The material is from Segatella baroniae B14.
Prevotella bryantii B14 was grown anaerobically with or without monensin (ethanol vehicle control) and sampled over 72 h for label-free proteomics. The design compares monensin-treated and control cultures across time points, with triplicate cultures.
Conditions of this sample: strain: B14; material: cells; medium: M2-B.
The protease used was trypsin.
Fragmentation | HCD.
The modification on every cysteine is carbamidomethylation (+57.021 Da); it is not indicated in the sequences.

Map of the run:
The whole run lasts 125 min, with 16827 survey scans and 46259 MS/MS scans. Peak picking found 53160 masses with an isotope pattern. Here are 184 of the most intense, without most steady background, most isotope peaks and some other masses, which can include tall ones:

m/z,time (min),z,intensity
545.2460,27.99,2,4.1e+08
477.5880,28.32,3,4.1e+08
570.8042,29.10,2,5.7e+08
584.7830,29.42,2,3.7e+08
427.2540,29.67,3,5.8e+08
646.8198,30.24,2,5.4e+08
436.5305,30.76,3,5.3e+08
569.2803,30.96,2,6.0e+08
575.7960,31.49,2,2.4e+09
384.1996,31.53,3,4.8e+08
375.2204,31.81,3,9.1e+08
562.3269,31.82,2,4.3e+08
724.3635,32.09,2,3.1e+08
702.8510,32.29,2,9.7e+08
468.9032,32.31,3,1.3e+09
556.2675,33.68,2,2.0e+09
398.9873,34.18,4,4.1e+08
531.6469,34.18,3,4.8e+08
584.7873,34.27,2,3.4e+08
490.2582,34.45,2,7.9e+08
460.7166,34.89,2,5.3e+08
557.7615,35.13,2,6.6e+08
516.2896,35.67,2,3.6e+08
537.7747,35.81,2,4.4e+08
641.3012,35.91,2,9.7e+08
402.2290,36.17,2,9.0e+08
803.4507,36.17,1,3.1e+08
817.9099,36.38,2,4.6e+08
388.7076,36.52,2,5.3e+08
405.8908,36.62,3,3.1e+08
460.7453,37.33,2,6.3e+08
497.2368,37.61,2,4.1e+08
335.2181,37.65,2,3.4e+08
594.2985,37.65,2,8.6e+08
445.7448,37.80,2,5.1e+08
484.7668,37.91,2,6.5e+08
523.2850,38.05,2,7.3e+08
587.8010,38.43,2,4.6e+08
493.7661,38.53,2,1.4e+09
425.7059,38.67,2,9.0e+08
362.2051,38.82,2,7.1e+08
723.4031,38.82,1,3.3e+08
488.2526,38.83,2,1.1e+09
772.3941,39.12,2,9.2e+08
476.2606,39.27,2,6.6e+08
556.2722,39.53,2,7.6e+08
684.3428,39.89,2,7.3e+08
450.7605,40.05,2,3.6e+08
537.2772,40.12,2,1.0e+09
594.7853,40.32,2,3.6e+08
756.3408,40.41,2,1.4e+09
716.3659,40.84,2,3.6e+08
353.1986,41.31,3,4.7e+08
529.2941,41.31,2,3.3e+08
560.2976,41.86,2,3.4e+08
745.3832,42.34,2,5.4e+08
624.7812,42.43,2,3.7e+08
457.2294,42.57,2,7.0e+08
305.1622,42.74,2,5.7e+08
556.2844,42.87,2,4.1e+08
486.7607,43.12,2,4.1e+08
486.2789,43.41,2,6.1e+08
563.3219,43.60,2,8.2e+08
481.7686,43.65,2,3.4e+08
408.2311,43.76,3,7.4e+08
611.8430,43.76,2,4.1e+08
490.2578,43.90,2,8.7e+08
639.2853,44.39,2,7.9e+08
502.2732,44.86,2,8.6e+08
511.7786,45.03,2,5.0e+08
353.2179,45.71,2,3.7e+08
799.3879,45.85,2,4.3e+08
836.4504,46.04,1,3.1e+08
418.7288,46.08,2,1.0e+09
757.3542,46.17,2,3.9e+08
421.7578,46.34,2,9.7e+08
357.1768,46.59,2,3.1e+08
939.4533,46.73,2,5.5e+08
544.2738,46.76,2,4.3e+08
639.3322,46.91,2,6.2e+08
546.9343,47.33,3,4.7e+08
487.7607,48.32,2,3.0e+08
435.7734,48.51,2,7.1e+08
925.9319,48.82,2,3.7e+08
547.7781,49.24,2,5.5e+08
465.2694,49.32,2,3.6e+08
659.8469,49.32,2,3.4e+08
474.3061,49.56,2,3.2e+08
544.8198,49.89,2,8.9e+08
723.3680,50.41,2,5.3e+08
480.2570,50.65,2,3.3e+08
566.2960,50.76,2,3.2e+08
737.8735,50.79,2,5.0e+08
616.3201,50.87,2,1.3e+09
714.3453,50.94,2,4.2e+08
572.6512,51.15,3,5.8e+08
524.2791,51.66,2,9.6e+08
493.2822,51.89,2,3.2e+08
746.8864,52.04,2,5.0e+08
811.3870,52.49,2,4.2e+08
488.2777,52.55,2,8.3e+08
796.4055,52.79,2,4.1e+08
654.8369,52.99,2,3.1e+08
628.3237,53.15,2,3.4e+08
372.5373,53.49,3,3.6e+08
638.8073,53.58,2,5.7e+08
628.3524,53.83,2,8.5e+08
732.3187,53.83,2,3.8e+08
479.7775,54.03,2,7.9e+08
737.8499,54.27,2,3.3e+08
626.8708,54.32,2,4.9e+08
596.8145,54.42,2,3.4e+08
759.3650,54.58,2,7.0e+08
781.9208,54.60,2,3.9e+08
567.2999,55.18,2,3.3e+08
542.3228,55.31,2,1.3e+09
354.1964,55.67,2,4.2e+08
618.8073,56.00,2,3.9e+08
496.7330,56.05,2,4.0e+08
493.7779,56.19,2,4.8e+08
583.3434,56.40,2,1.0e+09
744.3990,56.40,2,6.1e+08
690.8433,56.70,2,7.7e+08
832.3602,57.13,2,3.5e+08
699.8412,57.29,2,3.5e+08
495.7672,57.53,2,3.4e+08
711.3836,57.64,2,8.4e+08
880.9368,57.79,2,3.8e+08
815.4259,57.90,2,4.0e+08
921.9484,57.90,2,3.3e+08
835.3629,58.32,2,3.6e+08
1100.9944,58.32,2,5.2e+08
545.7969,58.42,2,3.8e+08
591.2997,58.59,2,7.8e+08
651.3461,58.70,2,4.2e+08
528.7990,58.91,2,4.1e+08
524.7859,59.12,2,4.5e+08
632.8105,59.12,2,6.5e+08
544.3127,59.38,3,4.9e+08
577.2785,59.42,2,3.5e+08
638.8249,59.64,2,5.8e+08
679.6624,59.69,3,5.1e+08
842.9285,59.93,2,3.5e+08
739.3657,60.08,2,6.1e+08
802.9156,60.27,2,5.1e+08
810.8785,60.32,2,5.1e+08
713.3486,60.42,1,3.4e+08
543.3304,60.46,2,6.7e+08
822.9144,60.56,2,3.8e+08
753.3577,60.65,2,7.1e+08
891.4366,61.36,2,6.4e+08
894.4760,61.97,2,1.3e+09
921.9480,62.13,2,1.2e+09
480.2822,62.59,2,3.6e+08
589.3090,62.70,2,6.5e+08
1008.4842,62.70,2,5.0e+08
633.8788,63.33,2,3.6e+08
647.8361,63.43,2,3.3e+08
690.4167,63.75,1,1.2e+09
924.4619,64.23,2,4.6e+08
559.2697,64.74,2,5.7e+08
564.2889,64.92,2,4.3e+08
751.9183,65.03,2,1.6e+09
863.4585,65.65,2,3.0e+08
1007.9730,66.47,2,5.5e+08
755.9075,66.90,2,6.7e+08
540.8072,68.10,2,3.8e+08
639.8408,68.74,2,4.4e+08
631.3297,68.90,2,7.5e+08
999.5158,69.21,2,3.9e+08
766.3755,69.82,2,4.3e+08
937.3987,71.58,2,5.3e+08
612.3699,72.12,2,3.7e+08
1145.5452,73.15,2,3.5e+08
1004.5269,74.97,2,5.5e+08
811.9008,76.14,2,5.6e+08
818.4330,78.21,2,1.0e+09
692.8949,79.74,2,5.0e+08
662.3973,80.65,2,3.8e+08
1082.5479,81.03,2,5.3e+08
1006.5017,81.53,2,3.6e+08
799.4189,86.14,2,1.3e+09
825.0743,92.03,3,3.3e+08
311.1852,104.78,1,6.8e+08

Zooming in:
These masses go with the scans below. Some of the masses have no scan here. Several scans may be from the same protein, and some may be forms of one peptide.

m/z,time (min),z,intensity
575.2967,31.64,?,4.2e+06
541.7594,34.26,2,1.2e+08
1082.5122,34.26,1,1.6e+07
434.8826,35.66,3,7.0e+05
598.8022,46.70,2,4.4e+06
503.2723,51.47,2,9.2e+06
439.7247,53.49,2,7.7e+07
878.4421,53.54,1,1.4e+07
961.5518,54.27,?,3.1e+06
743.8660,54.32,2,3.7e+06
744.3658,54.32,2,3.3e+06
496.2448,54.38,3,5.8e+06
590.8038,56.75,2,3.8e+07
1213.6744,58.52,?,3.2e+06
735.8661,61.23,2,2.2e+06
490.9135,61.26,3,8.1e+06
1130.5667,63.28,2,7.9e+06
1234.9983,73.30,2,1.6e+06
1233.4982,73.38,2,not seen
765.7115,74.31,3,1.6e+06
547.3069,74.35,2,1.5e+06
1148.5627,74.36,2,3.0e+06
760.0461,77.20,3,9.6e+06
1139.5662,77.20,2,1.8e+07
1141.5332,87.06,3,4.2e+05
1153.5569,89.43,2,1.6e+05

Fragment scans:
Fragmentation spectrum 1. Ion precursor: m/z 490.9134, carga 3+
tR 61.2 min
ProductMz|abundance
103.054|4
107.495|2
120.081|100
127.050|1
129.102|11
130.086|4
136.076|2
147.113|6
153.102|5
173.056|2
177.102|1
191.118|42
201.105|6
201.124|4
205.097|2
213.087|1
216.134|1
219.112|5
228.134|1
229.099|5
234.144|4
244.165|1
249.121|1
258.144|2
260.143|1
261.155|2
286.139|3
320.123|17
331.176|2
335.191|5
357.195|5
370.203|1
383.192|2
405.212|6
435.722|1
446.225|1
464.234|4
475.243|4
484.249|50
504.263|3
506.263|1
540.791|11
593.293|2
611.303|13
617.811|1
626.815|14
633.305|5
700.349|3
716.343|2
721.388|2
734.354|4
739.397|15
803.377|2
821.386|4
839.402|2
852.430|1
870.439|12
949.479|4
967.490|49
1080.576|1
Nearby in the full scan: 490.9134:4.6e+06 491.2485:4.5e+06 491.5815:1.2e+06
Fragment matches: 147.11 -> y1, 234.14 -> y2, 335.19 -> y3, 464.23 -> y4, 611.30 -> y5, 739.40 -> y6, 370.20 -> y6++, 870.44 -> y7, 435.72 -> y7++, 967.49 -> y8, 484.25 -> y8++, 1080.58 -> y9, 540.79 -> y9++, 626.82 -> y11++, 700.35 -> y12++, 219.11 -> b2, 129.10 -> y1-H2O, 130.09 -> y1-NH3, 216.13 -> y2-H2O, 446.23 -> y4-H2O, 593.29 -> y5-H2O, 721.39 -> y6-H2O, 852.43 -> y7-H2O, 949.48 -> y8-H2O, 475.24 -> y8-H2O++, 617.81 -> y11-H2O++, 191.12 -> a2, 173.06 -> internal-GD, 177.10 -> internal-FG-CO, 201.11 -> internal-PM-CO, 205.10 -> internal-FG, 229.10 -> internal-PM, 260.14 -> internal-MK, 286.14 -> internal-GDI, 320.12 -> internal-FGD, 357.20 -> internal-PMK, 383.19 -> internal-GDIP, 405.21 -> internal-KFE, 504.26 -> internal-PMKF, 506.26 -> internal-KFET, 633.31 -> internal-PMKFE, 734.35 -> internal-PMKFET, 120.08 -> imm(F)
Peptide call: AFGDIPMKFETSK
Assignment confidence: very high, 99%
Other contenders: -

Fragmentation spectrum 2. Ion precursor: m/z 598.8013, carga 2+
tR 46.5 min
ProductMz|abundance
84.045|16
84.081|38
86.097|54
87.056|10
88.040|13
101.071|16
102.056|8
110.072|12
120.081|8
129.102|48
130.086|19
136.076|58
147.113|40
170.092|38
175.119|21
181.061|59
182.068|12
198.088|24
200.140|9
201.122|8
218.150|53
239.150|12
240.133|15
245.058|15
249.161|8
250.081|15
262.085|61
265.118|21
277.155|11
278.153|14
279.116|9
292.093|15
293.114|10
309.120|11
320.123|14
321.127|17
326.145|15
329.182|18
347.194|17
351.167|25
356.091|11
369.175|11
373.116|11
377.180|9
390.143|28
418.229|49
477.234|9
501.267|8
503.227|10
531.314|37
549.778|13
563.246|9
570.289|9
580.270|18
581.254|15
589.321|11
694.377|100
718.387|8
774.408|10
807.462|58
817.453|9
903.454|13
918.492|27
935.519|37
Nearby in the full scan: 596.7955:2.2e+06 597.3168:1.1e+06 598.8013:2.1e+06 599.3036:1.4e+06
Fragment matches: 147.11 -> y1, 218.15 -> y2, 347.19 -> y3, 418.23 -> y4, 531.31 -> y5, 694.38 -> y6, 807.46 -> y7, 935.52 -> y8, 262.09 -> b2, 390.14 -> b3, 503.23 -> b4, 129.10 -> y1-H2O, 130.09 -> y1-NH3, 200.14 -> y2-H2O, 201.12 -> y2-NH3, 329.18 -> y3-H2O, 918.49 -> y8-NH3, 198.09 -> b2-CH4SO, 245.06 -> b2-NH3, 326.15 -> b3-CH4SO, 373.12 -> b3-NH3, 87.06 -> a1, 249.16 -> internal-IY-CO, 277.16 -> internal-IY, 477.23 -> internal-YLAE, 84.05 -> imm(E-H2O), 84.08 -> imm(K-NH3), 86.10 -> imm(L/I), 101.07 -> imm(Q), 102.06 -> imm(E), 136.08 -> imm(Y)
Peptide call: NM(ox)QIYLAEAK
Assignment confidence: very high, 99%
Other contenders: -

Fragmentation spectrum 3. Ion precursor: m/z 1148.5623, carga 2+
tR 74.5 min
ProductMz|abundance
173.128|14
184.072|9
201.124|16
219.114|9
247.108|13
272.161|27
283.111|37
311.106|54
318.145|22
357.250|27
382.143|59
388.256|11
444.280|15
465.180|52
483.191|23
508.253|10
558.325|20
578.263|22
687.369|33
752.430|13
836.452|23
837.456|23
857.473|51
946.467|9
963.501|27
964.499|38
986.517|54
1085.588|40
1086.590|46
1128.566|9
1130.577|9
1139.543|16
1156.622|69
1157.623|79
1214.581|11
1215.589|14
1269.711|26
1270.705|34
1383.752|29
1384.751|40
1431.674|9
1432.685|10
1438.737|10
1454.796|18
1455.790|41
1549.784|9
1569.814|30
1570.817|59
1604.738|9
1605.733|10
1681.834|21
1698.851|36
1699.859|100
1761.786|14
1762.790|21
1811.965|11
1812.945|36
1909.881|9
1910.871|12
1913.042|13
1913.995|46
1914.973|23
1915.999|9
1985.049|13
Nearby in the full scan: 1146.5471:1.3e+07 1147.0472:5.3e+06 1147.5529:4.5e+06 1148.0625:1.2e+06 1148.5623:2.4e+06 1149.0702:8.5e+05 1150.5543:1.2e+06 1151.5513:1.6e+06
Fragment matches: 357.25 -> y3, 444.28 -> y4, 558.33 -> y5, 687.37 -> y6, 857.47 -> y8, 986.52 -> y9, 1085.59 -> y10, 1156.62 -> y11, 1269.71 -> y12, 1383.75 -> y13, 1454.80 -> y14, 1569.81 -> y15, 1698.85 -> y16, 311.11 -> b2, 382.14 -> b3, 483.19 -> b4, 1681.83 -> y16-NH3, 247.11 -> b2-CH4SO, 318.15 -> b3-CH4SO, 465.18 -> b4-H2O, 578.26 -> b5-H2O, 283.11 -> a2, 1086.59 -> y10 13C, 1157.62 -> y11 13C, 1270.71 -> y12 13C, 1384.75 -> y13 13C, 1455.79 -> y14 13C, 1570.82 -> y15 13C, 1699.86 -> y16 13C
Peptide call: M(ox)YATIEDANLAVEGIENSPIK with an M+2 precursor
Assignment confidence: high, 95%
Other contenders: -

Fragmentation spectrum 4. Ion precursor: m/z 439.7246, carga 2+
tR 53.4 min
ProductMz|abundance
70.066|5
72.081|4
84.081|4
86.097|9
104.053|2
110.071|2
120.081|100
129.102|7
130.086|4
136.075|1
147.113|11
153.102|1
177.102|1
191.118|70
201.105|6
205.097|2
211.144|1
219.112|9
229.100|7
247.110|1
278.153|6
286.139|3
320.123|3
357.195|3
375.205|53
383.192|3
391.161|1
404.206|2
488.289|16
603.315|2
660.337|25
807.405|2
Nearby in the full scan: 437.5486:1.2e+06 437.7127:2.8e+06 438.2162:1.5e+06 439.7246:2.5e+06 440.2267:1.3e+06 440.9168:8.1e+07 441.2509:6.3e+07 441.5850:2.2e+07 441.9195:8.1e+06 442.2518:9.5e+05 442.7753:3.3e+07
Relative to scan 1, the neutral mass is about 592.28 Da lighter. Recurring here: that scan's b2 and y1. Shifted by that mass, divided by the ion's charge: that scan's y7 to 278.15 (y2 here), y8 to 375.21 (y3 here), y9 to 488.29 (y4 here), y12++ to 404.21 (y7++ here).
Fragment matches: 147.11 -> y1, 278.15 -> y2, 375.21 -> y3, 488.29 -> y4, 603.32 -> y5, 660.34 -> y6, 807.41 -> y7, 404.21 -> y7++, 219.11 -> b2, 391.16 -> b4, 129.10 -> y1-H2O, 130.09 -> y1-NH3, 357.20 -> y3-H2O, 191.12 -> a2, 177.10 -> internal-FG-CO, 201.11 -> internal-PM-CO, 205.10 -> internal-FG, 211.14 -> internal-IP, 229.10 -> internal-PM, 286.14 -> internal-GDI, 320.12 -> internal-FGD, 383.19 -> internal-GDIP, 70.07 -> imm(P), 84.08 -> imm(K-NH3), 86.10 -> imm(L/I), 104.05 -> imm(M), 120.08 -> imm(F)
Peptide call: AFGDIPMK
Assignment confidence: very high, 99%
Other contenders: -

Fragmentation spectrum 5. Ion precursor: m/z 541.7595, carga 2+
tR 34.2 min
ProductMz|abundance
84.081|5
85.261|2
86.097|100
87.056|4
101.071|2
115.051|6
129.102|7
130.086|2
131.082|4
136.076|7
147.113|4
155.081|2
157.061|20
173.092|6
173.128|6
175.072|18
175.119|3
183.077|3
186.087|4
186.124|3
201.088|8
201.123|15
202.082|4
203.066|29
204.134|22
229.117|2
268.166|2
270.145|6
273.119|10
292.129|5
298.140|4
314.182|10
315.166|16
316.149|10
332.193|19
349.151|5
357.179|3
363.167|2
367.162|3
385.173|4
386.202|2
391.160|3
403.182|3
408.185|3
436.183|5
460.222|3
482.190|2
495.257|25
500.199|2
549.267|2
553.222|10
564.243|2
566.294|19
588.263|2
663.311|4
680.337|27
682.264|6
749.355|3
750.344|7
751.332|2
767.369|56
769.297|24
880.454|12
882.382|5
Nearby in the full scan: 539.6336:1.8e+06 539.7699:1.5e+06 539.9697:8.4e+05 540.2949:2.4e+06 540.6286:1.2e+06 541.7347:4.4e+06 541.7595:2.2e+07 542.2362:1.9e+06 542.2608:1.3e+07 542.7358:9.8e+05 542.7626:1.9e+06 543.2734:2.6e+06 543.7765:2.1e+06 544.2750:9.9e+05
Fragment matches: 147.11 -> y1, 204.13 -> y2, 332.19 -> y3, 495.26 -> y4, 566.29 -> y5, 680.34 -> y6, 767.37 -> y7, 880.45 -> y8, 203.07 -> b2, 316.15 -> b3, 403.18 -> b4, 588.26 -> b6, 751.33 -> b7, 129.10 -> y1-H2O, 130.09 -> y1-NH3, 186.12 -> y2-H2O, 314.18 -> y3-H2O, 315.17 -> y3-NH3, 549.27 -> y5-NH3, 663.31 -> y6-NH3, 749.36 -> y7-H2O, 750.34 -> y7-NH3, 298.14 -> b3-H2O, 385.17 -> b4-H2O, 500.20 -> b5-NH3, 175.07 -> a2, 173.13 -> internal-LS-CO, 186.09 -> internal-NA, 201.12 -> internal-LS, 202.08 -> internal-SN, 229.12 -> internal-DL, 273.12 -> internal-SNA, 292.13 -> internal-YQ, 349.15 -> internal-NAY, 363.17 -> internal-AYQ, 386.20 -> internal-LSNA, 436.18 -> internal-SNAY, 84.08 -> imm(K-NH3), 86.10 -> imm(L/I), 87.06 -> imm(N), 101.07 -> imm(Q), 136.08 -> imm(Y)
Peptide call: SDLSNAYQGK
Assignment confidence: very high, 99%
Other contenders: -

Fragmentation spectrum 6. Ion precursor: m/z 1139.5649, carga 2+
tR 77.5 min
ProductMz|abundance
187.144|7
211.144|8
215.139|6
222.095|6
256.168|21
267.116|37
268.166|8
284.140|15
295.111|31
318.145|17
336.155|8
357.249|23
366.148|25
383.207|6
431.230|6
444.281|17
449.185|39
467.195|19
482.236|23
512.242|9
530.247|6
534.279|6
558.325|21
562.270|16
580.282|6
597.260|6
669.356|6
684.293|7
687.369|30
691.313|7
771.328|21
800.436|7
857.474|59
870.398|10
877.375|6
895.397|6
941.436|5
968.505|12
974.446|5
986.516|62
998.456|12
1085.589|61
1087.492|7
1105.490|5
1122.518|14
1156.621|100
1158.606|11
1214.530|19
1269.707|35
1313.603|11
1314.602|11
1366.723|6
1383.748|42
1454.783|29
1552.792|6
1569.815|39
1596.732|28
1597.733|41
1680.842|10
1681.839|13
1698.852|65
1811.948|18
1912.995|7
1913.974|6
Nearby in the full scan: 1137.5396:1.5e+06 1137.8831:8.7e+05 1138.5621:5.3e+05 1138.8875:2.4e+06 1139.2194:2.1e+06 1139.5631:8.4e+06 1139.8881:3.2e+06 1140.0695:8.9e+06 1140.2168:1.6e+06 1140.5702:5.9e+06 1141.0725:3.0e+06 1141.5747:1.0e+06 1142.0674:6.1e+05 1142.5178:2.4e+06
Fragment matches: 357.25 -> y3, 444.28 -> y4, 558.33 -> y5, 687.37 -> y6, 857.47 -> y8, 986.52 -> y9, 1085.59 -> y10, 1156.62 -> y11, 1269.71 -> y12, 1383.75 -> y13, 1454.78 -> y14, 1569.82 -> y15, 1698.85 -> y16, 1811.95 -> y17, 1913.00 -> y18, 295.11 -> b2, 366.15 -> b3, 467.20 -> b4, 580.28 -> b5, 1122.52 -> b10, 669.36 -> y6-H2O, 968.51 -> y9-H2O, 1366.72 -> y13-NH3, 1552.79 -> y15-NH3, 1680.84 -> y16-H2O, 1681.84 -> y16-NH3, 449.19 -> b4-H2O, 562.27 -> b5-H2O, 691.31 -> b6-H2O, 877.38 -> b8-H2O, 1105.49 -> b10-NH3, 267.12 -> a2, 187.14 -> internal-TI-CO, 211.14 -> internal-PI, 215.14 -> internal-TI, 318.15 -> internal-YAT-H2O, 336.16 -> internal-YAT
Peptide call: MYATIEDANLAVEGIENSPIK
Assignment confidence: very high, 99%
Other contenders: -

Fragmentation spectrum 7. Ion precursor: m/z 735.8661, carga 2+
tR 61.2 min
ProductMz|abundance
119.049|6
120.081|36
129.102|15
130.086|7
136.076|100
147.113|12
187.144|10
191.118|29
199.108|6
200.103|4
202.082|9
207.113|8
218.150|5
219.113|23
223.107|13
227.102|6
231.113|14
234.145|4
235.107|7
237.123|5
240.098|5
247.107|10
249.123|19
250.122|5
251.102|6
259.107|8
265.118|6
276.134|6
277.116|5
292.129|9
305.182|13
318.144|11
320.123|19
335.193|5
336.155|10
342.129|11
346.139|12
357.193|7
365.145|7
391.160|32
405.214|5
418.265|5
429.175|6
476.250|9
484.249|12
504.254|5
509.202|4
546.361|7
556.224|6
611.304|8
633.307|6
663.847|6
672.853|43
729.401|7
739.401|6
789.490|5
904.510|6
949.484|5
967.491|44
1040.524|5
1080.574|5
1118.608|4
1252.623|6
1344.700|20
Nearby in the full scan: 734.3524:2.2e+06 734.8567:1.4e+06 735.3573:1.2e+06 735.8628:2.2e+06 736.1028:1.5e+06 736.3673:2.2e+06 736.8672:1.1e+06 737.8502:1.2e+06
The same neutral mass as scan 1, at another charge and at about the same time. The peaks in common include that scan's y1, y2, y3, y5, y6, y8, y8++ and y9.
Fragment matches: 147.11 -> y1, 234.15 -> y2, 335.19 -> y3, 611.30 -> y5, 739.40 -> y6, 967.49 -> y8, 484.25 -> y8++, 1080.57 -> y9, 1252.62 -> y11, 219.11 -> b2, 276.13 -> b3, 391.16 -> b4, 129.10 -> y1-H2O, 130.09 -> y1-NH3, 949.48 -> y8-H2O, 191.12 -> a2, 320.12 -> internal-FGD, 357.19 -> internal-PMK, 405.21 -> internal-KFE, 633.31 -> internal-PMKFE, 120.08 -> imm(F)
Peptide call: AFGDIPMKFETSK
Assignment confidence: very high, 99%
Other contenders: -
Probably co-isolated: EFSYSNYQQAYTLPEDVDKDKISAK (4+, m/z 735.60): 218.15 -> y2, 277.12 -> b2, 305.18 -> y3, 418.27 -> y4, 546.36 -> y5, 904.51 -> y8, 1118.61 -> y10, 1344.70 -> y12

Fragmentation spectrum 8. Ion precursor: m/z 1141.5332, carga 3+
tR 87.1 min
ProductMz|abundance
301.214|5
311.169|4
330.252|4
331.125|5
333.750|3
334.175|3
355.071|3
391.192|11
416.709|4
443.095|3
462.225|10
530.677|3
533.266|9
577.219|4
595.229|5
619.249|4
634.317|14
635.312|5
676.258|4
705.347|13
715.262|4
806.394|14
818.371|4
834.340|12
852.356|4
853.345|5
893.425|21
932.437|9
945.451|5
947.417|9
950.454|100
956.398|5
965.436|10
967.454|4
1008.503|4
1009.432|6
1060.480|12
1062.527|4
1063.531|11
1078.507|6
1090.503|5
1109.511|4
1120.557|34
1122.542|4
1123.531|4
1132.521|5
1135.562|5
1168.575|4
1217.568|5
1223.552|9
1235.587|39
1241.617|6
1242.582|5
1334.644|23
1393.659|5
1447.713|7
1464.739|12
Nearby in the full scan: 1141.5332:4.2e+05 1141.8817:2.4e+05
Fragment matches: 391.19 -> y3, 462.23 -> y4, 533.27 -> y5, 634.32 -> y6, 705.35 -> y7, 806.39 -> y8, 893.43 -> y9, 950.45 -> y10, 1063.53 -> y11, 1120.56 -> y12, 1235.59 -> y13, 1334.64 -> y14, 1447.71 -> y15, 1090.50 -> y22++, 595.23 -> b5, 852.36 -> b7, 965.44 -> b8, 1078.51 -> b9, 932.44 -> y10-H2O, 1217.57 -> y13-H2O, 577.22 -> b5-H2O, 834.34 -> b7-H2O, 947.42 -> b8-H2O, 1223.55 -> b10-H2O, 1393.66 -> b12-H2O, 331.13 -> internal-SQD, 334.18 -> internal-LYG
Peptide call: TYSQDWAILYGLGTDCELVDGIGSTATAASER with an M+2 precursor
Assignment confidence: very high, 99%
Other contenders: -

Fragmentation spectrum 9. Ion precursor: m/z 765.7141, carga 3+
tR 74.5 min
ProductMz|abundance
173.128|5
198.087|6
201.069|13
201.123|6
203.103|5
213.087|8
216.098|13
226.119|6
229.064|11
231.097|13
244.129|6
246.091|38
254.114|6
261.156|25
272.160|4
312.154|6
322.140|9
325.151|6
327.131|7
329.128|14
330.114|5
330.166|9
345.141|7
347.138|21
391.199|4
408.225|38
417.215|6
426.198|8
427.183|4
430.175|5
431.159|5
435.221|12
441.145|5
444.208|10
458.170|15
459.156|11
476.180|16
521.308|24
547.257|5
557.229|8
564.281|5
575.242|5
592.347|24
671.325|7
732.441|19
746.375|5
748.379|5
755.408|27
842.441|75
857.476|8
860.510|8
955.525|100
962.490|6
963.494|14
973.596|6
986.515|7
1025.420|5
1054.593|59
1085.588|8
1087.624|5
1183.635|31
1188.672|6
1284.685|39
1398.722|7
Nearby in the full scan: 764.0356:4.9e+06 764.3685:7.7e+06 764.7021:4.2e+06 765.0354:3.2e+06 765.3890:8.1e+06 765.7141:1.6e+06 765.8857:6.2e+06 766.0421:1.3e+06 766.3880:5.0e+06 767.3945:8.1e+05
Fragment matches: 857.48 -> y8, 986.52 -> y9, 1085.59 -> y10, 1025.42 -> b9
Peptide call: M(ox)YATIEDANLAVEGIENSPIK with an M+1 precursor
Assignment confidence: low, 50%
Other contenders: -

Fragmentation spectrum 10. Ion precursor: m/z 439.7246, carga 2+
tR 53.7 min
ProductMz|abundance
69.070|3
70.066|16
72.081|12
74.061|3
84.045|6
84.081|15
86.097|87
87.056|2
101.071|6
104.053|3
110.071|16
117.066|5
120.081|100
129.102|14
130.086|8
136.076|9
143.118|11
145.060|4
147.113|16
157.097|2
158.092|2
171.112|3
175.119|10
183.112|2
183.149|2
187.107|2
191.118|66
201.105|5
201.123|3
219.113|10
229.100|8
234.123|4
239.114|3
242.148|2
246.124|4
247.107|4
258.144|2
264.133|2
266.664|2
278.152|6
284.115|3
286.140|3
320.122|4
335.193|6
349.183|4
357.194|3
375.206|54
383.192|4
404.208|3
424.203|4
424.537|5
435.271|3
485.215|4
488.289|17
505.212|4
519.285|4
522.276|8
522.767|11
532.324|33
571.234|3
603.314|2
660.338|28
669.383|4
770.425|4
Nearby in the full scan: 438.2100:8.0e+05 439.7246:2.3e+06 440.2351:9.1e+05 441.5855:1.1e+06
The same precursor as scan 4 and at about the same time. Recurring here: scan 4's b2, y1, y2, y3, y4, y5, y6 and y7++.
Fragment matches: 147.11 -> y1, 278.15 -> y2, 375.21 -> y3, 488.29 -> y4, 603.31 -> y5, 660.34 -> y6, 404.21 -> y7++, 219.11 -> b2, 129.10 -> y1-H2O, 130.09 -> y1-NH3, 357.19 -> y3-H2O, 201.11 -> b2-H2O, 191.12 -> a2, 229.10 -> internal-PM, 286.14 -> internal-GDI, 320.12 -> internal-FGD, 383.19 -> internal-GDIP, 70.07 -> imm(P), 84.08 -> imm(K-NH3), 86.10 -> imm(L/I), 104.05 -> imm(M), 120.08 -> imm(F)
Peptide call: AFGDIPMK
Assignment confidence: very high, 99%
Other contenders: -

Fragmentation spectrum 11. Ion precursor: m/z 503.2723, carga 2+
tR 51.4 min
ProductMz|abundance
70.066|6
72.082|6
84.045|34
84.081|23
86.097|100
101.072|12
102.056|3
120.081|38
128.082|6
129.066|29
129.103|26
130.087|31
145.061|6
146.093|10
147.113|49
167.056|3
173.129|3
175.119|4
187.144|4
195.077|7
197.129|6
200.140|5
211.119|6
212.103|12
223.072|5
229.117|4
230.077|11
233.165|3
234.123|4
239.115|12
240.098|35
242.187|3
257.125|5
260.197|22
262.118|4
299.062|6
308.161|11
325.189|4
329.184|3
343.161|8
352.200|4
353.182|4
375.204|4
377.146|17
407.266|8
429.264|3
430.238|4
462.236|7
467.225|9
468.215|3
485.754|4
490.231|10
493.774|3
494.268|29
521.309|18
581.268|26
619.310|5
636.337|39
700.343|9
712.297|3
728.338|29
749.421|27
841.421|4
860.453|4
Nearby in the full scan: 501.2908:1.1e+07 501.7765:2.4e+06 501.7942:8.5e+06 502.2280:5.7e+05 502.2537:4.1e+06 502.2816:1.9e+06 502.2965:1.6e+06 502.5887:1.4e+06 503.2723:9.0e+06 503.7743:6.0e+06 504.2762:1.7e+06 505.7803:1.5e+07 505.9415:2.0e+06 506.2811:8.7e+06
Fragment matches: 147.11 -> y1, 260.20 -> y2, 407.27 -> y3, 521.31 -> y4, 636.34 -> y5, 749.42 -> y6, 257.13 -> b2, 129.10 -> y1-H2O, 130.09 -> y1-NH3, 242.19 -> y2-H2O, 619.31 -> y5-NH3, 860.45 -> y7-NH3, 430.24 -> y7-H2O++, 239.12 -> b2-H2O, 240.10 -> b2-NH3, 352.20 -> b3-H2O, 353.18 -> b3-NH3, 467.23 -> b4-H2O, 468.22 -> b4-NH3, 581.27 -> b5-H2O, 728.34 -> b6-H2O, 841.42 -> b7-H2O, 101.07 -> a1, 494.27 -> p-H2O++, 229.12 -> internal-ID, 230.08 -> internal-DN, 234.12 -> internal-NF-CO, 262.12 -> internal-NF, 343.16 -> internal-IDN, 375.20 -> internal-NFI, 377.15 -> internal-DNF, 490.23 -> internal-IDNF, 84.05 -> imm(Q-NH3), 84.08 -> imm(K-NH3), 86.10 -> imm(L/I), 120.08 -> imm(F)
Peptide call: QQIDNFIK
Assignment confidence: very high, 99%
Other contenders: -

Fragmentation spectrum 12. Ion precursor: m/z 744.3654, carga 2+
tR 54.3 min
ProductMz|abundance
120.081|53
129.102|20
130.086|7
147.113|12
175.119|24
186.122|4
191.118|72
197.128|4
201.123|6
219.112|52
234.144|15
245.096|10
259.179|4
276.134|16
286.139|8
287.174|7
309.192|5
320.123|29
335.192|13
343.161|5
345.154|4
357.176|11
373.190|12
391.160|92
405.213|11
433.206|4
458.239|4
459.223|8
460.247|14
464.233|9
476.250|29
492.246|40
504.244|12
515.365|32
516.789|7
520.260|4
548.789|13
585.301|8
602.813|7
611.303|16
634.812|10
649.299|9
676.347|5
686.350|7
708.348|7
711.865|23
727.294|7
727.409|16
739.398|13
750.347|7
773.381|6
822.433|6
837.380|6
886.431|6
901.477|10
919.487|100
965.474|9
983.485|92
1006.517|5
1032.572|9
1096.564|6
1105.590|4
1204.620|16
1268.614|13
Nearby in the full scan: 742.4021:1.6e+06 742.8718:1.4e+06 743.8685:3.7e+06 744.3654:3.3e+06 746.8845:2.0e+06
Fragment matches: 147.11 -> y1, 234.14 -> y2, 335.19 -> y3, 464.23 -> y4, 611.30 -> y5, 739.40 -> y6, 886.43 -> y7, 983.49 -> y8, 492.25 -> y8++, 1096.56 -> y9, 548.79 -> y9++, 1268.61 -> y11, 634.81 -> y11++, 708.35 -> y12++, 219.11 -> b2, 276.13 -> b3, 391.16 -> b4, 504.24 -> b5, 129.10 -> y1-H2O, 130.09 -> y1-NH3, 822.43 -> y7-CH4SO, 919.49 -> y8-CH4SO, 965.47 -> y8-H2O, 460.25 -> y8-CH4SO++, 1032.57 -> y9-CH4SO, 516.79 -> y9-CH4SO++, 1204.62 -> y11-CH4SO, 602.81 -> y11-CH4SO++, 676.35 -> y12-CH4SO++, 191.12 -> a2, 476.25 -> a5, 711.87 -> p-CH4SO++, 245.10 -> internal-PM(ox), 286.14 -> internal-GDI, 320.12 -> internal-FGD, 373.19 -> internal-PM(ox)K, 405.21 -> internal-KFE, 433.21 -> internal-FGDI, 520.26 -> internal-PM(ox)KF, 649.30 -> internal-PM(ox)KFE, 750.35 -> internal-PM(ox)KFET, 120.08 -> imm(F)
Peptide call: AFGDIPM(ox)KFETSK with an M+1 precursor
Assignment confidence: very high, 99%
Other contenders: -

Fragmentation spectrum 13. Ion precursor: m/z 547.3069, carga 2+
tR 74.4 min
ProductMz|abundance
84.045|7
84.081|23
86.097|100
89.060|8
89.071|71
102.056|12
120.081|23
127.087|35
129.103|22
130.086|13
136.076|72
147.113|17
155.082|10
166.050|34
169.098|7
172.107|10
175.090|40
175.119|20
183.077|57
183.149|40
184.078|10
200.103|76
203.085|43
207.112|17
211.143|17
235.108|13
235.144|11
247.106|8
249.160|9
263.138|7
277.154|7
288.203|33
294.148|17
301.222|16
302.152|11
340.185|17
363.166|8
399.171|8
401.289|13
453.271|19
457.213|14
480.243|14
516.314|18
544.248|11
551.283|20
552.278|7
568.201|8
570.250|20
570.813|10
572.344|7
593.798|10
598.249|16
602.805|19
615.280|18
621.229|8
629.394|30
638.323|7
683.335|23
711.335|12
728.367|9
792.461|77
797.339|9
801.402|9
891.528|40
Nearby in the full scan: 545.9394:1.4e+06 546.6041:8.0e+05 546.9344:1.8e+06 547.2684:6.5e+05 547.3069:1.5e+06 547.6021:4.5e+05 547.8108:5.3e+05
Fragment matches: 175.12 -> y1, 288.20 -> y2, 401.29 -> y3, 516.31 -> y4, 629.39 -> y5, 792.46 -> y6, 891.53 -> y7, 203.09 -> b2, 302.15 -> b3, 175.09 -> a2, 86.10 -> imm(L/I), 136.08 -> imm(Y)
Peptide call: AMVYLDLIR
Assignment confidence: very high, 99%
Other contenders: -

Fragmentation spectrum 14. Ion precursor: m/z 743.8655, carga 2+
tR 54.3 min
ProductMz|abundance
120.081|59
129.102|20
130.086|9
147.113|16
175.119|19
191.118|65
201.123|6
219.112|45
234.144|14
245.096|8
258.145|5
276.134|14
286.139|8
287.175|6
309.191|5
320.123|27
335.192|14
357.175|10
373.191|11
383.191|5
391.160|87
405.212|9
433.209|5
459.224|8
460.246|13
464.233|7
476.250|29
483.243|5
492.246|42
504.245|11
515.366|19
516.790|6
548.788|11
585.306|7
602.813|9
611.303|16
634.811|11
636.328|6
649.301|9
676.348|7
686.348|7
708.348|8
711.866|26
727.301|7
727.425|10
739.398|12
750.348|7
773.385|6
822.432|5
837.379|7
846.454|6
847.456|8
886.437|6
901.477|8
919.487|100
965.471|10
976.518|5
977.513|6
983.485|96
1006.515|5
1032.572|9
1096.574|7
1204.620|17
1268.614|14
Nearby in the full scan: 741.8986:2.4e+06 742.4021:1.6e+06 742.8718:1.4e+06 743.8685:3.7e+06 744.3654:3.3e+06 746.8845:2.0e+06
Relative to scan 1, this peptide measures about 16.00 Da heavier. Recurring here: that scan's b2, y1, y2, y3, y4, y5 and y6. Shifted by that mass, divided by the ion's charge: that scan's y7 to 886.44, y8 to 983.49, y8++ to 492.25, y9 to 1096.57, y9++ to 548.79.
Fragment matches: 147.11 -> y1, 234.14 -> y2, 335.19 -> y3, 464.23 -> y4, 611.30 -> y5, 739.40 -> y6, 886.44 -> y7, 983.49 -> y8, 492.25 -> y8++, 1096.57 -> y9, 548.79 -> y9++, 1268.61 -> y11, 634.81 -> y11++, 708.35 -> y12++, 219.11 -> b2, 276.13 -> b3, 391.16 -> b4, 504.25 -> b5, 129.10 -> y1-H2O, 130.09 -> y1-NH3, 822.43 -> y7-CH4SO, 919.49 -> y8-CH4SO, 965.47 -> y8-H2O, 460.25 -> y8-CH4SO++, 483.24 -> y8-H2O++, 1032.57 -> y9-CH4SO, 516.79 -> y9-CH4SO++, 1204.62 -> y11-CH4SO, 602.81 -> y11-CH4SO++, 676.35 -> y12-CH4SO++, 191.12 -> a2, 476.25 -> a5, 711.87 -> p-CH4SO++, 245.10 -> internal-PM(ox), 286.14 -> internal-GDI, 320.12 -> internal-FGD, 373.19 -> internal-PM(ox)K, 383.19 -> internal-GDIP, 405.21 -> internal-KFE, 433.21 -> internal-FGDI, 649.30 -> internal-PM(ox)KFE, 750.35 -> internal-PM(ox)KFET, 120.08 -> imm(F)
Peptide call: AFGDIPM(ox)KFETSK
Assignment confidence: very high, 99%
Other contenders: -

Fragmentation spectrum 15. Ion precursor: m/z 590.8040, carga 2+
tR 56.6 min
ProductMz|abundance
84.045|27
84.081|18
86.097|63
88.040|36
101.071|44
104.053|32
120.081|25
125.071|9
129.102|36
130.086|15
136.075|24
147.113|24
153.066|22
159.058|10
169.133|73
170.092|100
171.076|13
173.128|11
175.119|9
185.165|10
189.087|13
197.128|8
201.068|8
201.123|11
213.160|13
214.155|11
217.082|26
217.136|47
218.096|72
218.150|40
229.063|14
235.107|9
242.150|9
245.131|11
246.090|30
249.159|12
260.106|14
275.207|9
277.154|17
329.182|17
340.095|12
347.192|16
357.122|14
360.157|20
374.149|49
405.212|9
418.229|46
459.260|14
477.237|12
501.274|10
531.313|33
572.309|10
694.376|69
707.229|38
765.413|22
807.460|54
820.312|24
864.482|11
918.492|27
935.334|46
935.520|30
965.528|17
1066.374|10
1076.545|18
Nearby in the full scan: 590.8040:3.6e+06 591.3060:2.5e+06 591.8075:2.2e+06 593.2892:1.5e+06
Relative to scan 2, the neutral mass is about 15.99 Da lighter. The peaks in common include that scan's y1, y2, y3, y4, y5, y6, y7 and y8. Moved by the same mass: that scan's b2 to 246.09, b3 to 374.15.
Fragment matches: 147.11 -> y1, 218.15 -> y2, 347.19 -> y3, 418.23 -> y4, 531.31 -> y5, 694.38 -> y6, 807.46 -> y7, 935.52 -> y8, 246.09 -> b2, 374.15 -> b3, 129.10 -> y1-H2O, 130.09 -> y1-NH3, 201.12 -> y2-NH3, 329.18 -> y3-H2O, 918.49 -> y8-NH3, 459.26 -> y8-H2O++, 229.06 -> b2-NH3, 357.12 -> b3-NH3, 218.10 -> a2, 214.16 -> internal-QI-CO, 242.15 -> internal-QI, 249.16 -> internal-IY-CO, 260.11 -> internal-MQ, 277.15 -> internal-IY, 405.21 -> internal-QIY, 477.24 -> internal-YLAE, 84.05 -> imm(E-H2O), 84.08 -> imm(K-NH3), 86.10 -> imm(L/I), 101.07 -> imm(Q), 104.05 -> imm(M), 136.08 -> imm(Y)
Peptide call: NMQIYLAEAK
Assignment confidence: very high, 99%
Other contenders: -

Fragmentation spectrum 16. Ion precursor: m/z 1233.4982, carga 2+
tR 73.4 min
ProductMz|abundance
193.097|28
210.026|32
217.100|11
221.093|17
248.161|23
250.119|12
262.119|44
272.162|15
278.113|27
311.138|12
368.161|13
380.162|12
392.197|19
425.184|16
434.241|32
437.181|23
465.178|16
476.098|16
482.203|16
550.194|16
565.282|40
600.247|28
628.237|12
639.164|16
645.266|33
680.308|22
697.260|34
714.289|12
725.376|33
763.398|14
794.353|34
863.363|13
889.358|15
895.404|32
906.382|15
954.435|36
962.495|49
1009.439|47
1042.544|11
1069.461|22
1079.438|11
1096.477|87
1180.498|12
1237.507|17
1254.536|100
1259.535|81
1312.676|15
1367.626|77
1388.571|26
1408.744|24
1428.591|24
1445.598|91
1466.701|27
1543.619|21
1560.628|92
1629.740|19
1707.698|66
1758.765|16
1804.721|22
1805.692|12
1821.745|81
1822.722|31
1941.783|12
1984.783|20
Fragment matches: 248.16 -> y2, 434.24 -> y3, 565.28 -> y4, 680.31 -> y5, 794.35 -> y6, 895.40 -> y7, 1009.44 -> y8, 1096.48 -> y9, 1259.54 -> y10, 1388.57 -> y11, 1445.60 -> y12, 1560.63 -> y13, 1707.70 -> y14, 1821.75 -> y15, 1984.78 -> y16, 221.09 -> b2, 368.16 -> b3, 482.20 -> b4, 645.27 -> b5, 906.38 -> b7, 1079.44 -> y9-NH3, 1428.59 -> y12-NH3, 1543.62 -> y13-NH3, 1804.72 -> y15-NH3, 465.18 -> b4-NH3, 628.24 -> b5-NH3, 889.36 -> b7-NH3, 193.10 -> a2, 250.12 -> internal-NY-CO, 262.12 -> internal-FN, 278.11 -> internal-NY, 311.14 -> internal-YF, 425.18 -> internal-YFN
Peptide call: GYFNYNFDGEYSNTNDMWTK
Assignment confidence: very high, 99%
Other contenders: -

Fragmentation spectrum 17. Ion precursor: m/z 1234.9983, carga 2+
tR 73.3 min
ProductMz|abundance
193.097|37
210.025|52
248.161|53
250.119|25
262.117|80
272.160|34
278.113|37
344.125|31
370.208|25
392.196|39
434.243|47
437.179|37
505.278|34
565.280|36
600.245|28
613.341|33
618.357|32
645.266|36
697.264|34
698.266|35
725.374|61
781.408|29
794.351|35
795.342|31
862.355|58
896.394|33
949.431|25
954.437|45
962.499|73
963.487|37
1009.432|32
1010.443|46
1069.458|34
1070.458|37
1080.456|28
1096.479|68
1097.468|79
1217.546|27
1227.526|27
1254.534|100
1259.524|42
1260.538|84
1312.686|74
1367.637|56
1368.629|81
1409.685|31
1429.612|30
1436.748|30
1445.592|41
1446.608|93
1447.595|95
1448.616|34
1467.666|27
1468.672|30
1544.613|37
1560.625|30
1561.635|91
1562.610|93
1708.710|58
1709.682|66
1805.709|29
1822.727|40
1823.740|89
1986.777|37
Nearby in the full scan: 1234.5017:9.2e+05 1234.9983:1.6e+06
Fragment matches: 248.16 -> y2, 434.24 -> y3, 565.28 -> y4, 794.35 -> y6, 1009.43 -> y8, 1096.48 -> y9, 1259.52 -> y10, 1445.59 -> y12, 1560.63 -> y13, 1822.73 -> y15, 645.27 -> b5, 1805.71 -> y15-NH3, 193.10 -> a2, 1010.44 -> y8 13C, 1260.54 -> y10 13C, 1561.64 -> y13 13C, 1823.74 -> y15 13C
Peptide call: GYFNYN(deam)FDGEYSNTNDMWTK with an M+2 precursor
Assignment confidence: high, 85%
Other contenders: -

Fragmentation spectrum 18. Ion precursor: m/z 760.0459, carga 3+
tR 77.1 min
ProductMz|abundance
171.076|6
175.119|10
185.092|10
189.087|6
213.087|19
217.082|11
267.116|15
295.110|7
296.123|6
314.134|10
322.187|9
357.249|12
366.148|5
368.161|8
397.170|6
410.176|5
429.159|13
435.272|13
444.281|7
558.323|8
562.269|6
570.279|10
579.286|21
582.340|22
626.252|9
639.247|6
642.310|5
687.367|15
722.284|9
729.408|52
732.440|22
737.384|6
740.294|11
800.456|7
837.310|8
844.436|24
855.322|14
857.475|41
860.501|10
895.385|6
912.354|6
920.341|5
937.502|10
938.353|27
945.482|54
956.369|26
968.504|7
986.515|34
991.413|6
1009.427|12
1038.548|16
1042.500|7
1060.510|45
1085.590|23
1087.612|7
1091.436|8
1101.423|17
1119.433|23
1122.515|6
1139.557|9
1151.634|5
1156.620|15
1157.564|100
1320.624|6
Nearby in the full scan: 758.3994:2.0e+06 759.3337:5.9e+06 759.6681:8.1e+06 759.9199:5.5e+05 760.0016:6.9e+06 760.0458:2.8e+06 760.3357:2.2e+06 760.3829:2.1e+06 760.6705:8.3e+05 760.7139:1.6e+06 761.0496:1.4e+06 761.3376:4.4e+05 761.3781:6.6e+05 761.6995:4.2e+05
Same neutral mass as scan 6, at another charge and at about the same time. Recurring here: scan 6's y3, y4, y5, y6, y8, y9, y10 and y11.
Fragment matches: 357.25 -> y3, 444.28 -> y4, 558.32 -> y5, 687.37 -> y6, 800.46 -> y7, 857.48 -> y8, 986.52 -> y9, 1085.59 -> y10, 1156.62 -> y11, 295.11 -> b2, 366.15 -> b3, 895.39 -> b8, 1009.43 -> b9, 1122.52 -> b10, 968.50 -> y9-H2O, 562.27 -> b5-H2O, 991.41 -> b9-H2O, 267.12 -> a2
Peptide call: MYATIEDANLAVEGIENSPIK
Assignment confidence: very high, 99%
Other contenders: -
Probably co-isolated: TDGSAGHNDTYPDTDFFLFR (3+, m/z 759.33): 175.12 -> y1, 217.08 -> b2, 322.19 -> y2, 435.27 -> y3, 582.34 -> y4, 626.25 -> b7, 729.41 -> y5, 740.29 -> b8, 844.44 -> y6, 855.32 -> b9, 945.48 -> y7, 956.37 -> b10, 1060.51 -> y8, 1119.43 -> b11, 1157.56 -> y9, 1320.62 -> y10

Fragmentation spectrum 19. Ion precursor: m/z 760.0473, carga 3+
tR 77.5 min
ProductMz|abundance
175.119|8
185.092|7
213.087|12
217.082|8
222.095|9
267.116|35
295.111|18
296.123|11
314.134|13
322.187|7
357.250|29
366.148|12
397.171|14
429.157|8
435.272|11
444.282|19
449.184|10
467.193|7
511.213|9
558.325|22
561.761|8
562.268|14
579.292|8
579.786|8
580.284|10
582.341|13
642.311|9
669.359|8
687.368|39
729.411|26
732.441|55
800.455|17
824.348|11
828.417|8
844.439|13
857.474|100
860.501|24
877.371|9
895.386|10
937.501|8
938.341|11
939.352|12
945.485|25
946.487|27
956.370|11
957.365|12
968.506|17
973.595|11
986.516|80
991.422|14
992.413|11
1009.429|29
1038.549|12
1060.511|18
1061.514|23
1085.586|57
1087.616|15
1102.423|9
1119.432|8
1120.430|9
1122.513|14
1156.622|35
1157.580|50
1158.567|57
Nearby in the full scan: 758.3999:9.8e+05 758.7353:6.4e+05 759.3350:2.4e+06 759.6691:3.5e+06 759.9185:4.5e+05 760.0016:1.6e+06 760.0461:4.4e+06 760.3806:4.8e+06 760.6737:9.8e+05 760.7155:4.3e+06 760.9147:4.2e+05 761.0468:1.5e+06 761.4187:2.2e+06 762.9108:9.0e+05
Same precursor as scan 18 and at about the same time. Shared peaks include that scan's y4, y5, y6, y7, y8, y9, y10 and y11.
Fragment matches: 357.25 -> y3, 444.28 -> y4, 558.33 -> y5, 687.37 -> y6, 800.46 -> y7, 857.47 -> y8, 986.52 -> y9, 1085.59 -> y10, 1156.62 -> y11, 295.11 -> b2, 366.15 -> b3, 467.19 -> b4, 580.28 -> b5, 824.35 -> b7, 895.39 -> b8, 1009.43 -> b9, 1122.51 -> b10, 669.36 -> y6-H2O, 968.51 -> y9-H2O, 449.18 -> b4-H2O, 562.27 -> b5-H2O, 877.37 -> b8-H2O, 991.42 -> b9-H2O, 267.12 -> a2, 185.09 -> internal-SP
Peptide call: MYATIEDANLAVEGIENSPIK
Assignment confidence: very high, 99%
Other contenders: -
Probably co-isolated: TDGSAGHNDTYPDTDFFLFR (3+, m/z 759.33): 175.12 -> y1, 217.08 -> b2, 322.19 -> y2, 435.27 -> y3, 582.34 -> y4, 729.41 -> y5, 844.44 -> y6, 945.49 -> y7, 956.37 -> b10, 1060.51 -> y8, 1119.43 -> b11

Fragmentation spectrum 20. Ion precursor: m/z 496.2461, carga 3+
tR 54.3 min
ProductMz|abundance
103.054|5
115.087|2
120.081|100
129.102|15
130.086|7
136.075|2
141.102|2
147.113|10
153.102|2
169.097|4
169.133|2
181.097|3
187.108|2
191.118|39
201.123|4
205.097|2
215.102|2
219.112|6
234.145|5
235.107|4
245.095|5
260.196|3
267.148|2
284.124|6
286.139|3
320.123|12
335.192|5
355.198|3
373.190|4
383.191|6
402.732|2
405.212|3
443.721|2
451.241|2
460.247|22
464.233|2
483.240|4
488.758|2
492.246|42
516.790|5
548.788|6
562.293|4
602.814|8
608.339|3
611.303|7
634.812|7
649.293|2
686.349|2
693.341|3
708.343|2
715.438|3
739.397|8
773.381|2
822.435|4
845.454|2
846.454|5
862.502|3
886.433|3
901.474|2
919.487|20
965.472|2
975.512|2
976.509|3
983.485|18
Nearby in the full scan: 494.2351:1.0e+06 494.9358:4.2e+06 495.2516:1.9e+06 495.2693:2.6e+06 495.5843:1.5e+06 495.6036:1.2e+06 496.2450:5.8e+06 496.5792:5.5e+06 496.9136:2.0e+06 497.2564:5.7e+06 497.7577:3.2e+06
The same neutral mass as scan 14, at another charge and at about the same time. The peaks in common include that scan's y5, y6, y7, y8, y8++, y9++, y11++ and y12++.
Fragment matches: 147.11 -> y1, 234.15 -> y2, 335.19 -> y3, 464.23 -> y4, 611.30 -> y5, 739.40 -> y6, 886.43 -> y7, 443.72 -> y7++, 983.49 -> y8, 492.25 -> y8++, 548.79 -> y9++, 634.81 -> y11++, 708.34 -> y12++, 219.11 -> b2, 129.10 -> y1-H2O, 130.09 -> y1-NH3, 822.44 -> y7-CH4SO, 919.49 -> y8-CH4SO, 965.47 -> y8-H2O, 460.25 -> y8-CH4SO++, 483.24 -> y8-H2O++, 516.79 -> y9-CH4SO++, 602.81 -> y11-CH4SO++, 191.12 -> a2, 205.10 -> internal-FG, 245.10 -> internal-PM(ox), 286.14 -> internal-GDI, 320.12 -> internal-FGD, 373.19 -> internal-PM(ox)K, 383.19 -> internal-GDIP, 405.21 -> internal-KFE, 120.08 -> imm(F)
Peptide call: AFGDIPM(ox)KFETSK
Assignment confidence: very high, 99%
Other contenders: -

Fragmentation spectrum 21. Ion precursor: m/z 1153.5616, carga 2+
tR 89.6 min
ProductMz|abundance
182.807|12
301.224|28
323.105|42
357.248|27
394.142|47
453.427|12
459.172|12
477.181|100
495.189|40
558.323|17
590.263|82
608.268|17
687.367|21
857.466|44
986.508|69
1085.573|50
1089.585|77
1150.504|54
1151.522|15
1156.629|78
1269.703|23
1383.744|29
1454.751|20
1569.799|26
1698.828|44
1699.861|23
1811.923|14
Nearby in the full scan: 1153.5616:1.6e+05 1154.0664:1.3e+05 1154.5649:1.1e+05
Relative to scan 19, the neutral mass is about 27.99 Da heavier. Recurring here: that scan's y3, y5, y6, y8, y9, y10 and y11. Moved by the same mass: scan 19's b2 to 323.11, b3 to 394.14, b4 to 495.19, b5 to 608.27, b10 to 1150.50.
Fragment matches: 357.25 -> y3, 558.32 -> y5, 687.37 -> y6, 857.47 -> y8, 986.51 -> y9, 1085.57 -> y10, 1156.63 -> y11, 1269.70 -> y12, 1383.74 -> y13, 1569.80 -> y15, 1698.83 -> y16, 1811.92 -> y17, 323.11 -> b2, 394.14 -> b3, 495.19 -> b4, 608.27 -> b5, 1150.50 -> b10, 477.18 -> b4-H2O, 590.26 -> b5-H2O
Peptide call: (fo)-MYATIEDANLAVEGIENSPIK
Assignment confidence: high, 90%
Other contenders: -

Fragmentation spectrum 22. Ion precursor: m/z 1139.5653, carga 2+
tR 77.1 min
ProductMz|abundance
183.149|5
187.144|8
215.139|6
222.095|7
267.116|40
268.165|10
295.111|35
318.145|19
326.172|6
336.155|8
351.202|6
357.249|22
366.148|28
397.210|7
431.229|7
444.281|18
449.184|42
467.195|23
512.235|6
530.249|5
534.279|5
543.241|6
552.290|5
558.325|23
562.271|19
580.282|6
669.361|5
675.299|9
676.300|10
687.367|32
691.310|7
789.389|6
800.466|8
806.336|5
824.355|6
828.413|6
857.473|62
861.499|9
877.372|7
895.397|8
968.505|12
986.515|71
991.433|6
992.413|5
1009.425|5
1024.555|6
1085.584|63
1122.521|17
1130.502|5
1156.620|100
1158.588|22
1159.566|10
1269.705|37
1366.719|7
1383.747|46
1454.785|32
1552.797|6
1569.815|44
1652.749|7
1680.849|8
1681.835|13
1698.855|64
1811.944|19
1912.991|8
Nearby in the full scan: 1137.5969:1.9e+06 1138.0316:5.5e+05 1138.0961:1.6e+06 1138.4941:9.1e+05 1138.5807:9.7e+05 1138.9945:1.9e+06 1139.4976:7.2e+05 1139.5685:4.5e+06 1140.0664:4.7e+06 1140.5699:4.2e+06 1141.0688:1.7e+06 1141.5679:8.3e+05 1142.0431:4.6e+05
The same neutral mass as scan 18, in a different charge state and at about the same time. Recurring here: scan 18's y3, y4, y5, y6, y8, y9, y10 and y11.
Fragment matches: 357.25 -> y3, 444.28 -> y4, 558.33 -> y5, 687.37 -> y6, 857.47 -> y8, 986.52 -> y9, 1085.58 -> y10, 1156.62 -> y11, 1269.71 -> y12, 1383.75 -> y13, 1454.79 -> y14, 1569.82 -> y15, 1698.86 -> y16, 1811.94 -> y17, 1912.99 -> y18, 295.11 -> b2, 366.15 -> b3, 467.20 -> b4, 580.28 -> b5, 824.36 -> b7, 1009.43 -> b9, 1122.52 -> b10, 669.36 -> y6-H2O, 968.51 -> y9-H2O, 1366.72 -> y13-NH3, 1552.80 -> y15-NH3, 1680.85 -> y16-H2O, 1681.84 -> y16-NH3, 449.18 -> b4-H2O, 562.27 -> b5-H2O, 691.31 -> b6-H2O, 806.34 -> b7-H2O, 877.37 -> b8-H2O, 267.12 -> a2, 187.14 -> internal-TI-CO, 215.14 -> internal-TI, 318.15 -> internal-YAT-H2O, 336.16 -> internal-YAT
Peptide call: MYATIEDANLAVEGIENSPIK
Assignment confidence: very high, 99%
Other contenders: -

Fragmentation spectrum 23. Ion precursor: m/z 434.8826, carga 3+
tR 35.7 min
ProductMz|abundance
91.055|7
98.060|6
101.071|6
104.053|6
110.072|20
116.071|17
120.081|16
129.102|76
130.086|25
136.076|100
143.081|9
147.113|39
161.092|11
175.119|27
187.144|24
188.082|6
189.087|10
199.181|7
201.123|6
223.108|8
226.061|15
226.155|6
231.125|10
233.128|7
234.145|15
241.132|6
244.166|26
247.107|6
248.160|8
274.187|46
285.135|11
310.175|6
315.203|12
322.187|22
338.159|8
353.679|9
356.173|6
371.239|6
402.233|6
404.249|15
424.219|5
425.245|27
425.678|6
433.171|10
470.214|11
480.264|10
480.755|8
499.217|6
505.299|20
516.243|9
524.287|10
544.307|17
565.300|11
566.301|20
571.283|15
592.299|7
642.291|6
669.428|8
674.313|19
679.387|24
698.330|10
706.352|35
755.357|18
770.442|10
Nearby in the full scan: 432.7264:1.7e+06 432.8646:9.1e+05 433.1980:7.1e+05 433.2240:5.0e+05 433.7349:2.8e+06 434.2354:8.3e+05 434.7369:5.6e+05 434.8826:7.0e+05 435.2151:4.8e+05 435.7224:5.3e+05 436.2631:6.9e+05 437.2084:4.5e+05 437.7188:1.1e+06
Fragment matches: 147.11 -> y1, 310.18 -> y2, 424.22 -> y3, 674.31 -> y5, 223.11 -> b4++, 516.24 -> b5, 129.10 -> y1-H2O, 130.09 -> y1-NH3, 499.22 -> b5-NH3, 136.08 -> imm(Y)
Peptide call: SKDNAISYNYK
Assignment confidence: high, 95%
Other contenders: -

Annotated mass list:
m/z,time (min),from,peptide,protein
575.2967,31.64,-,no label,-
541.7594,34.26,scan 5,SDLSNAYQGK,Putative RagB/SusD domain protein (D8DZJ9)
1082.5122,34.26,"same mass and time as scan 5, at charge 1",SDLSNAYQGK,Putative RagB/SusD domain protein (D8DZJ9)
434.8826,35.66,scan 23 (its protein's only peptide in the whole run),SKDNAISYNYK,Fimbrillin-like (D8DU23) (rests on one peptide)
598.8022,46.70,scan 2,NM(ox)QIYLAEAK,Putative RagB/SusD domain protein (D8DZJ9)
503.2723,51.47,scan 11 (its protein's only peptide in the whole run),QQIDNFIK,Uncharacterized protein (D8DTR6) (rests on one peptide)
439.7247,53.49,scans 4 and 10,AFGDIPMK,Putative RagB/SusD domain protein (D8DZJ9)
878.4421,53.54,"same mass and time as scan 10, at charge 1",AFGDIPMK,Putative RagB/SusD domain protein (D8DZJ9)
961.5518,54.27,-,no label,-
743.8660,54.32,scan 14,AFGDIPM(ox)KFETSK,Putative RagB/SusD domain protein (D8DZJ9)
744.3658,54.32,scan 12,AFGDIPM(ox)KFETSK with an M+1 precursor,Putative RagB/SusD domain protein (D8DZJ9)
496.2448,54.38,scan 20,AFGDIPM(ox)KFETSK,Putative RagB/SusD domain protein (D8DZJ9)
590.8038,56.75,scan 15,NMQIYLAEAK,Putative RagB/SusD domain protein (D8DZJ9)
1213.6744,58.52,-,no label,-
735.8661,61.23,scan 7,AFGDIPMKFETSK,Putative RagB/SusD domain protein (D8DZJ9)
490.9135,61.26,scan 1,AFGDIPMKFETSK,Putative RagB/SusD domain protein (D8DZJ9)
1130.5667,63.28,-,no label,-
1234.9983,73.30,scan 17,GYFNYN(deam)FDGEYSNTNDMWTK with an M+2 precursor,Putative RagB/SusD domain protein (D8DZJ9)
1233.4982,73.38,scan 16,GYFNYNFDGEYSNTNDMWTK,Putative RagB/SusD domain protein (D8DZJ9)
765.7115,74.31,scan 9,M(ox)YATIEDANLAVEGIENSPIK with an M+1 precursor (uncertain),"Putative RagB/SusD domain protein (D8DZJ9), if the peptide is right"
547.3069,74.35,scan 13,AMVYLDLIR,Putative RagB/SusD domain protein (D8DZJ9)
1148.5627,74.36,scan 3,M(ox)YATIEDANLAVEGIENSPIK with an M+2 precursor,Putative RagB/SusD domain protein (D8DZJ9)
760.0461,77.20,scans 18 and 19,MYATIEDANLAVEGIENSPIK,Putative RagB/SusD domain protein (D8DZJ9)
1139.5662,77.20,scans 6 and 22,MYATIEDANLAVEGIENSPIK,Putative RagB/SusD domain protein (D8DZJ9)
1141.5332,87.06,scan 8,TYSQDWAILYGLGTDCELVDGIGSTATAASER with an M+2 precursor,Putative RagB/SusD domain protein (D8DZJ9)
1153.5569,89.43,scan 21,(fo)-MYATIEDANLAVEGIENSPIK,Putative RagB/SusD domain protein (D8DZJ9)

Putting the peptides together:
- Scans 1, 2, 3, 4, 5, 6, 7, 8, 10, 12, 13, 14, 15, 16, 17, 18, 19, 20, 21 and 22: 8 peptides of Putative RagB/SusD domain protein (PBR_0605, D8DZJ9, Segatella baroniae). These scans cover residues 60-132, 136-145 and 149-180 of its 666 residues. Scan 9 may belong here too.